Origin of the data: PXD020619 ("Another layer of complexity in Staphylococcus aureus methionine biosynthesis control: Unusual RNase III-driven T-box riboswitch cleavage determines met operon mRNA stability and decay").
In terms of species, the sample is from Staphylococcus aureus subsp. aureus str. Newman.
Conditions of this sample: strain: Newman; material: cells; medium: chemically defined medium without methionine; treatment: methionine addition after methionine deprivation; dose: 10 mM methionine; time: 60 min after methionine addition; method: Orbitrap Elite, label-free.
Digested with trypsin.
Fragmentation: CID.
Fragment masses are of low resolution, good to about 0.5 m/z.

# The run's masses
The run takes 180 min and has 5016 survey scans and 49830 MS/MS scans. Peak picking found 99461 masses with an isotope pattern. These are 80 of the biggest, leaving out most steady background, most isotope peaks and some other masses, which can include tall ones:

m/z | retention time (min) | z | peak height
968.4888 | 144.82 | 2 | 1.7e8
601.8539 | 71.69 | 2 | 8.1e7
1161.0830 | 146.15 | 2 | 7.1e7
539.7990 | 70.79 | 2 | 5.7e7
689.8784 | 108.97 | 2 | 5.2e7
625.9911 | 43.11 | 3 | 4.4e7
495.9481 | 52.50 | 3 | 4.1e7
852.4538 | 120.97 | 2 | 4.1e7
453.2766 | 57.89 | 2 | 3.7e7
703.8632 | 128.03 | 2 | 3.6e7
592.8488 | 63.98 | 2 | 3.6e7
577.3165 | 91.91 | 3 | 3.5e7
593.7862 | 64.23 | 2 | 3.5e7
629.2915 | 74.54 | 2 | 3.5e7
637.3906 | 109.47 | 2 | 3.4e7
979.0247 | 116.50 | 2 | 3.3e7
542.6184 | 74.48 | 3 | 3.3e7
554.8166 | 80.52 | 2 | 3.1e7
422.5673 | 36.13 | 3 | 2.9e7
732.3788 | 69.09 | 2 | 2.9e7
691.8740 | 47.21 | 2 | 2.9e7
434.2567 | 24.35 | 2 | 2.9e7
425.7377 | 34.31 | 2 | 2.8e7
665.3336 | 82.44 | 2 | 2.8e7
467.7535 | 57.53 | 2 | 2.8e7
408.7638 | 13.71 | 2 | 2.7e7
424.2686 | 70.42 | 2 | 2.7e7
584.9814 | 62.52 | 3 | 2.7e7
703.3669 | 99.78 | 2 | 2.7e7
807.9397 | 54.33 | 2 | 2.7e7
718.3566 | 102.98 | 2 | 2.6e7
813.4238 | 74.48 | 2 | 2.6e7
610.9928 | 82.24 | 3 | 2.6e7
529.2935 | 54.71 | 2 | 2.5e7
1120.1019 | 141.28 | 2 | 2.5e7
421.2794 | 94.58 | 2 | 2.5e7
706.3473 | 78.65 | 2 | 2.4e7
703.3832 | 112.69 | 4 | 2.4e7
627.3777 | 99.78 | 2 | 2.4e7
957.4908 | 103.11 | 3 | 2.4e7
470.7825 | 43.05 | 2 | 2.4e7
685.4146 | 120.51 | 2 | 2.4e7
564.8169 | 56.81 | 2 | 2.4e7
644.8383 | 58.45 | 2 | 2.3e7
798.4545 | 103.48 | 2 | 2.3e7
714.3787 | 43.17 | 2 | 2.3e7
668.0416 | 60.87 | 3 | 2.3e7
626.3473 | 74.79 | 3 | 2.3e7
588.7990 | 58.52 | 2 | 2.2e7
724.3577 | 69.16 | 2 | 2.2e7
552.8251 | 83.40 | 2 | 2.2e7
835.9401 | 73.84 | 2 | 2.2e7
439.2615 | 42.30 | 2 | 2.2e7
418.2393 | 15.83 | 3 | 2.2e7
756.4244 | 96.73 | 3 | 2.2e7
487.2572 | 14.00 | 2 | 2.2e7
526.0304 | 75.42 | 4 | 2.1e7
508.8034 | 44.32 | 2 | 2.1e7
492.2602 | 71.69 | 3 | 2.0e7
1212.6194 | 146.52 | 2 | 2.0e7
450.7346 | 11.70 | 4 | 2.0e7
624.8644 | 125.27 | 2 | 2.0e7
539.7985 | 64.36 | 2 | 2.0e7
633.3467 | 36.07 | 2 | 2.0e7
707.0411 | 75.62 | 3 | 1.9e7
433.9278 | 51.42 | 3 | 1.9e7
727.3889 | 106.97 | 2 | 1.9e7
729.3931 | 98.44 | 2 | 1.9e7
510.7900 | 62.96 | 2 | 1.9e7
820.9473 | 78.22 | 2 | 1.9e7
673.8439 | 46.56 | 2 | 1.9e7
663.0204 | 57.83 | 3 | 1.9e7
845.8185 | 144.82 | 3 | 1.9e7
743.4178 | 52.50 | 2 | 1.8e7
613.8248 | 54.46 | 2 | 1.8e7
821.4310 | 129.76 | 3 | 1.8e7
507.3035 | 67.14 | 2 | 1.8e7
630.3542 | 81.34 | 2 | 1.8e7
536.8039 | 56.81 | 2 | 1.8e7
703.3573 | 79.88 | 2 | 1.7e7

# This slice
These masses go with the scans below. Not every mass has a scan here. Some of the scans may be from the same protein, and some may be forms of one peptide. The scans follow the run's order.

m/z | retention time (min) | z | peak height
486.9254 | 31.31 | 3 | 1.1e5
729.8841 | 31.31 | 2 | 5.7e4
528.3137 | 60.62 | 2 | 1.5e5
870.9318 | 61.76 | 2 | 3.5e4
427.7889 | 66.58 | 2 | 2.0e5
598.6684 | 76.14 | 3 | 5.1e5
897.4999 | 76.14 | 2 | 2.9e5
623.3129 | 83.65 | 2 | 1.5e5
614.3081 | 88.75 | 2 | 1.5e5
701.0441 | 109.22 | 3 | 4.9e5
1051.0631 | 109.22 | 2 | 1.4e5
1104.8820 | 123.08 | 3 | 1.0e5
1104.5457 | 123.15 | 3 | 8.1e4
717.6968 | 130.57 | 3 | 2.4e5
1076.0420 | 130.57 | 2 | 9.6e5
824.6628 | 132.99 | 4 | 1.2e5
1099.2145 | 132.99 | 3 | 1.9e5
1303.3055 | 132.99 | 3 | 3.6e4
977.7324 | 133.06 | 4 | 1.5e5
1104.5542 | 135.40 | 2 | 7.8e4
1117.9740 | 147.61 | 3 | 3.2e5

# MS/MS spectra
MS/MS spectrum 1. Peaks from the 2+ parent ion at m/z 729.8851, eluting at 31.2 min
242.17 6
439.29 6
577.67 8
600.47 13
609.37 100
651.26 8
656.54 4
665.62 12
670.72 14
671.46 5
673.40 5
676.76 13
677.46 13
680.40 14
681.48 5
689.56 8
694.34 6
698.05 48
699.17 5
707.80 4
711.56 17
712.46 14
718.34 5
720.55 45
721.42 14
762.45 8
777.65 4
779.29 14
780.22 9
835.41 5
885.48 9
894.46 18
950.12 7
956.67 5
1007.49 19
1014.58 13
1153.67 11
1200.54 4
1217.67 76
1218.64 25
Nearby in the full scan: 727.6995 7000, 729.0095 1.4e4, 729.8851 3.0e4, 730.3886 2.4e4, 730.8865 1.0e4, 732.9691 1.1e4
Rank 1: LKPILDQGM[Oxidation]ENGK [firm, 99%]
Fragment ions: [(242.17, "b2"), (600.47, "y11-18^2"), (609.37, "y11^2"), (651.26, "y6"), (673.40, "y12^2"), (680.40, "b6"), (681.48, "b6 isotope"), (720.55, "precursor-18^2"), (762.45, "y7-17"), (779.29, "y7"), (780.22, "y7 isotope"), (894.46, "y8"), (1007.49, "y9"), (1200.54, "y11-17"), (1217.67, "y11"), (1218.64, "y11 isotope")]

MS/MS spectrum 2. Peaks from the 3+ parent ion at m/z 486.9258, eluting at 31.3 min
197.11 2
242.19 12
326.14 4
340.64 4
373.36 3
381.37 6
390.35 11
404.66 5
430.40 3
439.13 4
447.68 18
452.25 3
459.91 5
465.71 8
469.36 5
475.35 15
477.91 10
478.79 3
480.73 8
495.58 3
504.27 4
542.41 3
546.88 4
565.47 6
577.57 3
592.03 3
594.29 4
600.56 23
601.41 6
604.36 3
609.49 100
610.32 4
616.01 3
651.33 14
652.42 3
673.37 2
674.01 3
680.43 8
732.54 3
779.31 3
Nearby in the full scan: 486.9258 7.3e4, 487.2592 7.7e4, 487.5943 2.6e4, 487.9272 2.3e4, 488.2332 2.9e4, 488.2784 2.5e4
Same neutral mass as scan 1, in a different charge state and at about the same time. Recurring here: scan 1's b2, b6, y6, y7, y11^2 and y12^2.
Rank 1: LKPILDQGM[Oxidation]ENGK [firm, 99%]
Fragment ions: [(242.19, "b2"), (326.14, "y6^2"), (390.35, "y7^2"), (447.68, "y8^2"), (504.27, "y9^2"), (565.47, "b5"), (594.29, "y5"), (600.56, "y11-18^2"), (609.49, "y11^2"), (651.33, "y6"), (652.42, "y6 isotope"), (673.37, "y12^2"), (680.43, "b6"), (779.31, "y7")]

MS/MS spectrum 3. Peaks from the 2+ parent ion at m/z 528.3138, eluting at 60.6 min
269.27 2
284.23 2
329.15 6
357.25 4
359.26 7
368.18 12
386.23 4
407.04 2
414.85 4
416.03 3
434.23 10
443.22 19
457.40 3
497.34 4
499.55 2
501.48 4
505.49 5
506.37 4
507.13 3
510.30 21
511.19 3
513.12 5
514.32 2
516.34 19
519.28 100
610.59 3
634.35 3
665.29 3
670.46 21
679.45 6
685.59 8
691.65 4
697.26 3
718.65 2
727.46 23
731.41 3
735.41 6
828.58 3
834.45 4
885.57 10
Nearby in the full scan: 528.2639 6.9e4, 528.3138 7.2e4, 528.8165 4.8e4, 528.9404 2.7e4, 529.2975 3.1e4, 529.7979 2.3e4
Rank 1: GLGTGPTIALR [firm, 99%]
Fragment ions: [(329.15, "b4"), (359.26, "y3"), (368.18, "b5-18"), (386.23, "b5"), (414.85, "y8^2"), (434.23, "y9-18^2"), (443.22, "y9^2"), (519.28, "precursor-18^2"), (670.46, "y6"), (679.45, "b8-18"), (727.46, "y7"), (828.58, "y8"), (885.57, "y9")]

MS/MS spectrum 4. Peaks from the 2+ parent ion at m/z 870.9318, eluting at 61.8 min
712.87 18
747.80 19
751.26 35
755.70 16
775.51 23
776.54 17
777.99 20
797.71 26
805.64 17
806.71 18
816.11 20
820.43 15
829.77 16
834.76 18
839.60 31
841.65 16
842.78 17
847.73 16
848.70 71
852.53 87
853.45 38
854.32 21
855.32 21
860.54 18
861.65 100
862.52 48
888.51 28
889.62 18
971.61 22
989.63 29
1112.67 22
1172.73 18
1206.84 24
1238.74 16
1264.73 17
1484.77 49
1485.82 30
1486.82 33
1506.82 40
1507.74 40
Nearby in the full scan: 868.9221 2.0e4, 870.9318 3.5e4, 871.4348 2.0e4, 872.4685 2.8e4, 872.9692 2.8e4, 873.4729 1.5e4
Rank 1: VRPGAFFLTGC[Carbamidomethyl]GNESK picked at isotope +1 [firm, 99%]
Fragment ions: [(751.26, "y7"), (775.51, "b7"), (797.71, "b15^2"), (852.53, "y8"), (853.45, "y8 isotope"), (861.65, "precursor-18^2"), (888.51, "b8"), (889.62, "b8 isotope"), (971.61, "b9-18"), (989.63, "b9"), (1112.67, "y10"), (1206.84, "b11"), (1484.77, "y14"), (1485.82, "y14 isotope"), (1506.82, "b14"), (1507.74, "b14 isotope")]

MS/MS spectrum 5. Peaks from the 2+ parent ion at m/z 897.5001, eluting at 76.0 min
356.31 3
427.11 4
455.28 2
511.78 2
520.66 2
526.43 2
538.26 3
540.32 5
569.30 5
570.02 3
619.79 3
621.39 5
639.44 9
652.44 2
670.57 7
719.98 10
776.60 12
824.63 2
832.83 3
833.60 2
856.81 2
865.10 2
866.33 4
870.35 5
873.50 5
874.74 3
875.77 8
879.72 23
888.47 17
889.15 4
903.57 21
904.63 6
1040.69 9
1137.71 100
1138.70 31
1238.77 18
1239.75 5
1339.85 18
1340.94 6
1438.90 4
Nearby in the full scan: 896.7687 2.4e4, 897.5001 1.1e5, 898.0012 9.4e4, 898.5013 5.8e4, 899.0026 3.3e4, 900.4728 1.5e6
Rank 1: EIIVTTPHPTAAFVAAR [firm, 99%]
Fragment ions: [(356.31, "b3"), (455.28, "b4"), (639.44, "b6-18"), (670.57, "y13^2"), (719.98, "y14^2"), (776.60, "y15^2"), (873.50, "b8-18"), (888.47, "precursor-18^2"), (903.57, "y9"), (904.63, "y9 isotope"), (1040.69, "y10"), (1137.71, "y11"), (1138.70, "y11 isotope"), (1238.77, "y12"), (1239.75, "y12 isotope"), (1339.85, "y13"), (1340.94, "y13 isotope"), (1438.90, "y14")]

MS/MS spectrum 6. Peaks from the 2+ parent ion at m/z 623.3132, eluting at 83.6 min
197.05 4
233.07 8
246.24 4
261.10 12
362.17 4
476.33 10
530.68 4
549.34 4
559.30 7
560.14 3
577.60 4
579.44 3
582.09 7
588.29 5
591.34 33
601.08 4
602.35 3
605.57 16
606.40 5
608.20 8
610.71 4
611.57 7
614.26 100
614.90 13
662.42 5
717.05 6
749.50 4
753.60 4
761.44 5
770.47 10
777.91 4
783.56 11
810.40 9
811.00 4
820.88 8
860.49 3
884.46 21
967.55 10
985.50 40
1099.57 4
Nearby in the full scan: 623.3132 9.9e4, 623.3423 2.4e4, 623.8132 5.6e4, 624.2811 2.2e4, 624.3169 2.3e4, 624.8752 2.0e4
Rank 1: M[Oxidation]LTNFFTEVK [firm, 99%]
Fragment ions: [(233.07, "a2"), (246.24, "y2"), (261.10, "b2"), (362.17, "b3"), (476.33, "y4 or b4"), (614.26, "precursor-18^2"), (770.47, "y6"), (884.46, "y7"), (967.55, "y8-18"), (985.50, "y8"), (1099.57, "b9")]

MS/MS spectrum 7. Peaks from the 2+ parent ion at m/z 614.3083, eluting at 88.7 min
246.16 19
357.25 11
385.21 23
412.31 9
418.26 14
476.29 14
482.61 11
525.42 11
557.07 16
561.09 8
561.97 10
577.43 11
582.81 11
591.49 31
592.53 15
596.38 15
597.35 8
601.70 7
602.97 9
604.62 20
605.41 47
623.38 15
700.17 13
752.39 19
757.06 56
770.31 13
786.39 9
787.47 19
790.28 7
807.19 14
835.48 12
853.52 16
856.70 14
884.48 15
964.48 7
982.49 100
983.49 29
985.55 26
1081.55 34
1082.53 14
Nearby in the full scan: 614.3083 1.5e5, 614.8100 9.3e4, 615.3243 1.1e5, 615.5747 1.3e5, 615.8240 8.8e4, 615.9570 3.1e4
Relative to scan 6, the neutral mass is about 18.01 Da lighter. Shared peaks include that scan's y2, y6 and y7. Shifted by that mass: that scan's b9 to 1081.55.
Rank 1: M[Oxidation]LT[Dehydrated]NFFTEVK [tentative, 55%]
Fragment ions: [(246.16, "y2"), (357.25, "y3-18"), (476.29, "y4"), (605.41, "precursor-18^2"), (623.38, "y5"), (752.39, "b6"), (770.31, "y6"), (835.48, "b7-18"), (853.52, "b7"), (884.48, "y7"), (964.48, "b8-18"), (982.49, "b8"), (983.49, "b8 isotope"), (1081.55, "b9"), (1082.53, "b9 isotope")]

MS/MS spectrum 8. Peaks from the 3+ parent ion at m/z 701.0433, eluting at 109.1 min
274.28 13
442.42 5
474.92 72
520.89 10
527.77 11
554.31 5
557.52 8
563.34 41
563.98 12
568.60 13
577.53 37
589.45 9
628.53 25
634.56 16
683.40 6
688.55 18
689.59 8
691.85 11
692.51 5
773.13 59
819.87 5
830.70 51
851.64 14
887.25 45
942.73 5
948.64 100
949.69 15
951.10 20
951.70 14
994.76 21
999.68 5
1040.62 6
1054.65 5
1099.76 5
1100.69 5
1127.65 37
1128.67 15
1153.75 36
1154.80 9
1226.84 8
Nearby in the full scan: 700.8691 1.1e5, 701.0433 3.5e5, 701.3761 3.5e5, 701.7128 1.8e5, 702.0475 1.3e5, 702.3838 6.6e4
Rank 1: LSQIDPERDVPYVLDTIK [firm, 99%]
Fragment ions: [(442.42, "b4"), (474.92, "y8^2"), (527.77, "b9^2"), (554.31, "y14^3"), (557.52, "b5"), (568.60, "b10-18^2"), (577.53, "b10^2"), (589.45, "y5"), (634.56, "y16^3"), (688.55, "y6"), (689.59, "y6 isotope"), (773.13, "y13^2"), (830.70, "y14^2"), (851.64, "y7"), (887.25, "y15^2"), (948.64, "y8"), (949.69, "y8 isotope"), (951.10, "y16^2"), (994.76, "y17^2"), (1054.65, "b9"), (1153.75, "b10"), (1154.80, "b10 isotope")]

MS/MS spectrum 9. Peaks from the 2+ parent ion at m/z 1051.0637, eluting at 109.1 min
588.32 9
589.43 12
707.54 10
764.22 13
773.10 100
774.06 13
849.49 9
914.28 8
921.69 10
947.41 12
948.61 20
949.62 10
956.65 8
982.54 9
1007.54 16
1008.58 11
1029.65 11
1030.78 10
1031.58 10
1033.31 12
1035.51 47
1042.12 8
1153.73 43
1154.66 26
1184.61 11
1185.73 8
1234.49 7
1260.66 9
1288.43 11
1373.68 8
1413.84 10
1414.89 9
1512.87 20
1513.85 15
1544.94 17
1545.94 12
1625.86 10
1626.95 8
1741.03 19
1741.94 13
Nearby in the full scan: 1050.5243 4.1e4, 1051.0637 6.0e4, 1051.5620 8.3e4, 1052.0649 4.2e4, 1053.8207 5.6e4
The same neutral mass as scan 8, at another charge and at about the same time. Recurring here: that scan's b10, y5, y8 and y13^2.
Rank 1: LSQIDPERDVPYVLDTIK [good, 90%]
Fragment ions: [(589.43, "y5"), (707.54, "b12^2"), (764.22, "y13-18^2"), (773.10, "y13^2"), (921.69, "b16^2 or b8-18"), (948.61, "y8"), (949.62, "y8 isotope"), (1029.65, "y9-18"), (1042.12, "precursor-18^2"), (1153.73, "b10"), (1154.66, "b10 isotope"), (1413.84, "b12"), (1414.89, "b12 isotope"), (1512.87, "b13"), (1513.85, "b13 isotope"), (1544.94, "y13"), (1545.94, "y13 isotope"), (1625.86, "b14"), (1626.95, "b14 isotope"), (1741.03, "b15"), (1741.94, "b15 isotope")]

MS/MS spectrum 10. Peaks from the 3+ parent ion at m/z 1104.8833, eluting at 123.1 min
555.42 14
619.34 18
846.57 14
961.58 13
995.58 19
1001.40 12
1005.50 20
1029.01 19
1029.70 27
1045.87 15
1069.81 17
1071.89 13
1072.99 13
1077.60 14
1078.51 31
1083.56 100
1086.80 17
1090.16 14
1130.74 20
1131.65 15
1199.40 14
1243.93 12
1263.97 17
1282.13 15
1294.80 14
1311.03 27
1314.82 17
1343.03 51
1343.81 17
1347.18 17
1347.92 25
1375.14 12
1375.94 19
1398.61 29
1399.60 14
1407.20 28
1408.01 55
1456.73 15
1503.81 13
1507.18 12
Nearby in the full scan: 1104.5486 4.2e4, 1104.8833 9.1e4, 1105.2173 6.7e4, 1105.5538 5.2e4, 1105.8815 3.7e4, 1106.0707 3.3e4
Rank 1: LNATVEGTELEHQSLADMIANLDKVPEAM[Oxidation]R picked at isotope +1 [fair, 80%]; LNATVEGTELEHQSLADMIANLDKVP[Oxidation]EAMR picked at isotope +1 [speculative, 5%]
Fragment ions for the leading candidate: [(619.34, "y5"), (846.57, "y7"), (961.58, "y8 or b18-18^2"), (1005.50, "y27^3"), (1029.01, "y28^3"), (1078.51, "y19^2"), (1199.40, "y21^2"), (1263.97, "y22^2"), (1294.80, "b12"), (1343.03, "y24^2"), (1347.18, "b25^2"), (1407.20, "y25^2"), (1456.73, "y26^2"), (1503.81, "y13"), (1507.18, "y27^2")]

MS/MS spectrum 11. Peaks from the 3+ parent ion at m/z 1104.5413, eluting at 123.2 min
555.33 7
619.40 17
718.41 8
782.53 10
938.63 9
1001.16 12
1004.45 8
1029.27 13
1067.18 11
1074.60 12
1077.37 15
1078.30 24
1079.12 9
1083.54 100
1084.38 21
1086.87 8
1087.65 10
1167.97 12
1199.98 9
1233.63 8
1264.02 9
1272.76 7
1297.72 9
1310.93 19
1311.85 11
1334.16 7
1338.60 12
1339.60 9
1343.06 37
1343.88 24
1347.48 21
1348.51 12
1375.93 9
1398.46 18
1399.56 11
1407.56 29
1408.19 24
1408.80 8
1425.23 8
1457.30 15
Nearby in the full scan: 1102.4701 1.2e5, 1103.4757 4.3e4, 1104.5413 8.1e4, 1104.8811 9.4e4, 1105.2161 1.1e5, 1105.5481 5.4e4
Rank 1: LNATVEGTELEHQSLADMIANLDKVPEAM[Oxidation]R [good, 90%]
Fragment ions: [(619.40, "y5"), (718.41, "y6"), (938.63, "y25^3"), (1067.18, "y29^3"), (1074.60, "y9"), (1078.30, "y19^2"), (1233.63, "b23^2"), (1264.02, "y22^2"), (1297.72, "b24^2"), (1343.06, "y24^2"), (1347.48, "b25^2"), (1407.56, "y25^2")]

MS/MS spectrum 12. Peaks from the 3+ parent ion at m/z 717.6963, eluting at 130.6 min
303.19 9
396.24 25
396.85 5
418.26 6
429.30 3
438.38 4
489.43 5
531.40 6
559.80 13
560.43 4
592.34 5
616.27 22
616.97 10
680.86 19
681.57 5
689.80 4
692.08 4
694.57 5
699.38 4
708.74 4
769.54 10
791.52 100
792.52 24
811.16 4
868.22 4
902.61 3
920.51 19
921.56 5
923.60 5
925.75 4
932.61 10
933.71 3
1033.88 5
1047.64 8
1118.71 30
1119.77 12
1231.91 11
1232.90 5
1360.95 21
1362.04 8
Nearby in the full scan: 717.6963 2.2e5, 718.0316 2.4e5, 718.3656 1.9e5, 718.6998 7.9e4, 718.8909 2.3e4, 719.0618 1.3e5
Rank 1: LPNLPYAYDALEPYIDQR [firm, 99%]
Fragment ions: [(303.19, "y2"), (396.24, "y6^2"), (418.26, "y3"), (438.38, "b4"), (531.40, "y4"), (559.80, "b10^2"), (616.27, "b11^2"), (680.86, "b12^2"), (692.08, "y11^2"), (694.57, "y5"), (769.54, "b7"), (791.52, "y6"), (792.52, "y6 isotope"), (811.16, "b14^2"), (902.61, "y7-18"), (920.51, "y7"), (921.56, "y7 isotope"), (932.61, "b8"), (933.71, "b8 isotope"), (1047.64, "b9"), (1118.71, "b10"), (1119.77, "b10 isotope"), (1231.91, "b11"), (1232.90, "b11 isotope"), (1360.95, "b12"), (1362.04, "b12 isotope")]

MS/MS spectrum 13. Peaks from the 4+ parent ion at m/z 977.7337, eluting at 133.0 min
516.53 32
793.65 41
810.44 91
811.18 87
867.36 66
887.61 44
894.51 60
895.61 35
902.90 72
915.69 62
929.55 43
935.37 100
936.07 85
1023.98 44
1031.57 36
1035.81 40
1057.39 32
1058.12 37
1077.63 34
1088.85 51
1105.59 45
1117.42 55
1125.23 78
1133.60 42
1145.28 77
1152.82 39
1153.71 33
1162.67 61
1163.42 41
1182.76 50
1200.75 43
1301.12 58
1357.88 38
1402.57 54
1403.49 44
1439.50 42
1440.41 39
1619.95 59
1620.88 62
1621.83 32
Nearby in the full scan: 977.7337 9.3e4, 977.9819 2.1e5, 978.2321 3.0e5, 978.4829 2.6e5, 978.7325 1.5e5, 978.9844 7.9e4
Rank 1: YSLFDITHQPELC[Carbamidomethyl]AYVTHLPVDNYHTDAAILYK [firm, 99%]
Fragment ions: [(516.53, "y9^2"), (793.65, "y7"), (894.51, "y8"), (895.61, "y8 isotope"), (902.90, "y23^3"), (935.37, "y24^3 or y16^2"), (1031.57, "y9"), (1035.81, "y18^2"), (1057.39, "y27^3"), (1088.85, "b18^2"), (1105.59, "b9"), (1117.42, "y19^2"), (1125.23, "b29^3"), (1133.60, "y29^3"), (1145.28, "b19^2"), (1152.82, "y20^2"), (1301.12, "b22^2"), (1357.88, "b23^2"), (1402.57, "y24^2"), (1439.50, "b24^2"), (1619.95, "y14"), (1620.88, "y14 isotope")]

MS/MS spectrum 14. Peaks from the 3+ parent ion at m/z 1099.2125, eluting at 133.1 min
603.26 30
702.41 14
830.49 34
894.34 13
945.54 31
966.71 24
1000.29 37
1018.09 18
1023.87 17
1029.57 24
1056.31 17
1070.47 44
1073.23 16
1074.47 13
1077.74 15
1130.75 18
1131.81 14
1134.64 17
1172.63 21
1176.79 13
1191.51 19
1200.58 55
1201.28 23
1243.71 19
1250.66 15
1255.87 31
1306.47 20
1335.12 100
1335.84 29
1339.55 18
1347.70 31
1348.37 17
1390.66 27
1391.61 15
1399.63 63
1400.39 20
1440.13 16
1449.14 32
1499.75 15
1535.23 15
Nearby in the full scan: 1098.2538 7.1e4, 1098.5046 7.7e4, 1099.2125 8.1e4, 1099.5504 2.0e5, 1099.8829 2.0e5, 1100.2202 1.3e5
Compared with scan 11, this peptide measures about 15.99 Da lighter. Shifted by that mass, divided by the ion's charge: that scan's y5 to 603.26, y6 to 702.41, y19^2 to 1070.47, y22^2 to 1255.87, y24^2 to 1335.12.
Rank 1: LNATVEGTELEHQSLADMIANLDKVPEAMR [firm, 99%]
Fragment ions: [(603.26, "y5"), (702.41, "y6"), (830.49, "y7"), (894.34, "y16^2"), (945.54, "y8"), (1000.29, "y27^3"), (1023.87, "y28^3"), (1070.47, "y19^2"), (1134.64, "y20^2"), (1172.63, "y10"), (1191.51, "y21^2"), (1243.71, "y11"), (1255.87, "y22^2"), (1306.47, "y23^2"), (1335.12, "y24^2"), (1390.66, "y25-17^2 or y25-18^2"), (1399.63, "y25^2"), (1449.14, "y26^2"), (1535.23, "y28^2")]

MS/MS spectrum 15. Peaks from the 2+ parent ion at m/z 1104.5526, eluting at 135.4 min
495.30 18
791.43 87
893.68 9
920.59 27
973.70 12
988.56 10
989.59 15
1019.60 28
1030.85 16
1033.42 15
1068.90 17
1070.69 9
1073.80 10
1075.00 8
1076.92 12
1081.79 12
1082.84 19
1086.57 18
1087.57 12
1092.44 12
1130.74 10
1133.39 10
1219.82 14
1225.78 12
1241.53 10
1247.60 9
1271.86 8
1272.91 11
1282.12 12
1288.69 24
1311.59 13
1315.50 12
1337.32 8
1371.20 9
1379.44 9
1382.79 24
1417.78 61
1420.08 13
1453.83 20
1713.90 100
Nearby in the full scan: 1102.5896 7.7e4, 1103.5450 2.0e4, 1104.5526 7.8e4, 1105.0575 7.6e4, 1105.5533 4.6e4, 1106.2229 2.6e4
Rank 1: [Carbamidomethyl]-LPNLPYAYDALEPYIDQR [tentative, 40%]
Fragment ions: [(495.30, "b4"), (791.43, "y6"), (920.59, "y7"), (989.59, "b8"), (1019.60, "y17^2"), (1033.42, "y8"), (1086.57, "b9-18 or y9-18"), (1219.82, "y10"), (1288.69, "b11"), (1382.79, "y11"), (1417.78, "b12"), (1453.83, "y12"), (1713.90, "y14")]

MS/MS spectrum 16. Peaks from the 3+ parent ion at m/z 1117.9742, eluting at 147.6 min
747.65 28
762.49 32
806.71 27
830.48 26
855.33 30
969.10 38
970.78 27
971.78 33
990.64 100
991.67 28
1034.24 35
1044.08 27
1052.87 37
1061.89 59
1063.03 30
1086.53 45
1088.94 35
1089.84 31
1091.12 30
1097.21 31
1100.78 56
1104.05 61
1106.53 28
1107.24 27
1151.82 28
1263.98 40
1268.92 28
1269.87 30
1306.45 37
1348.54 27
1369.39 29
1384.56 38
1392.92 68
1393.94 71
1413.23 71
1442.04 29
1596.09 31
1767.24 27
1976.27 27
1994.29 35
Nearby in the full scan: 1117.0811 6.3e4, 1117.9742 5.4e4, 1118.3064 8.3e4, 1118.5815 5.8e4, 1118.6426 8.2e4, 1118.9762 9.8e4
Rank 1: unknown

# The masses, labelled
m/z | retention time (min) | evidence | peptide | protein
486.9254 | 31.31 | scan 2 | LKPILDQGM[Oxidation]ENGK | hemE
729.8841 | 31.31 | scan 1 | LKPILDQGM[Oxidation]ENGK | hemE
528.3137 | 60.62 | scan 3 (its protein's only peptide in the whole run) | GLGTGPTIALR | Peptidase M20 dimerisation domain-containing protein (A0A0H3K762) (rests on one peptide)
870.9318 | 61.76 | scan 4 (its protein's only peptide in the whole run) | VRPGAFFLTGC[Carbamidomethyl]GNESK picked at isotope +1 | Peptidase M20 dimerisation domain-containing protein (A0A0H3K762) (rests on one peptide)
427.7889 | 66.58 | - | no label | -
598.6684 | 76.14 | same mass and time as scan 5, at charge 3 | EIIVTTPHPTAAFVAAR | Iron-sulfur cluster carrier protein (A0A0H3K9T9)
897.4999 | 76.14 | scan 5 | EIIVTTPHPTAAFVAAR | Iron-sulfur cluster carrier protein (A0A0H3K9T9)
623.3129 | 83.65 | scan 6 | M[Oxidation]LTNFFTEVK | Iron-sulfur cluster carrier protein (A0A0H3K9T9)
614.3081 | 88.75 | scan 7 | M[Oxidation]LT[Dehydrated]NFFTEVK (uncertain) | Iron-sulfur cluster carrier protein (A0A0H3K9T9), if the peptide is right
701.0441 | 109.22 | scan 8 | LSQIDPERDVPYVLDTIK | hemE
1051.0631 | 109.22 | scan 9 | LSQIDPERDVPYVLDTIK | hemE
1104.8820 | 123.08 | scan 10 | LNATVEGTELEHQSLADMIANLDKVPEAM[Oxidation]R picked at isotope +1 (site uncertain) | sodM
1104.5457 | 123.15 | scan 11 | LNATVEGTELEHQSLADMIANLDKVPEAM[Oxidation]R | sodM
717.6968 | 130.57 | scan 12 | LPNLPYAYDALEPYIDQR | sodM
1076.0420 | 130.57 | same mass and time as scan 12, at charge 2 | LPNLPYAYDALEPYIDQR | sodM
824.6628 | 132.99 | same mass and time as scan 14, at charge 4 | LNATVEGTELEHQSLADMIANLDKVPEAMR | sodM
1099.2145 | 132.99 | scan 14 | LNATVEGTELEHQSLADMIANLDKVPEAMR | sodM
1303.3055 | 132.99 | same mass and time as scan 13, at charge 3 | YSLFDITHQPELC[Carbamidomethyl]AYVTHLPVDNYHTDAAILYK | hemE
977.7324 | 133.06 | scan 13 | YSLFDITHQPELC[Carbamidomethyl]AYVTHLPVDNYHTDAAILYK | hemE
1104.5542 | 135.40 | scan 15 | [Carbamidomethyl]-LPNLPYAYDALEPYIDQR (only a guess) | sodM, if the peptide is right
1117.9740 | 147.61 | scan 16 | no label | -

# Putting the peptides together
- Scans 1, 2, 8, 9 and 13: 3 peptides of Uroporphyrinogen decarboxylase (hemE, A6QI15). These scans cover residues 43-75, 111-128 and 302-314 of its 345 residues.
- Scans 3 and 4: 2 peptides of Peptidase M20 dimerisation domain-containing protein (NWMN_0511, A0A0H3K762). These scans cover residues 68-78 and 341-356 of its 394 residues.
- Scans 5 and 6: 2 peptides of Iron-sulfur cluster carrier protein (NWMN_2067, A0A0H3K9T9). These scans cover residues 204-213 and 244-260 of its 354 residues. Scan 7 may belong here too.
- Scans 10, 11, 12 and 14: 2 peptides of Superoxide dismutase [Mn/Fe] 2 (sodM, P66830). These scans cover residues 5-22 and 39-68 of its 199 residues. Scan 15 may belong here too.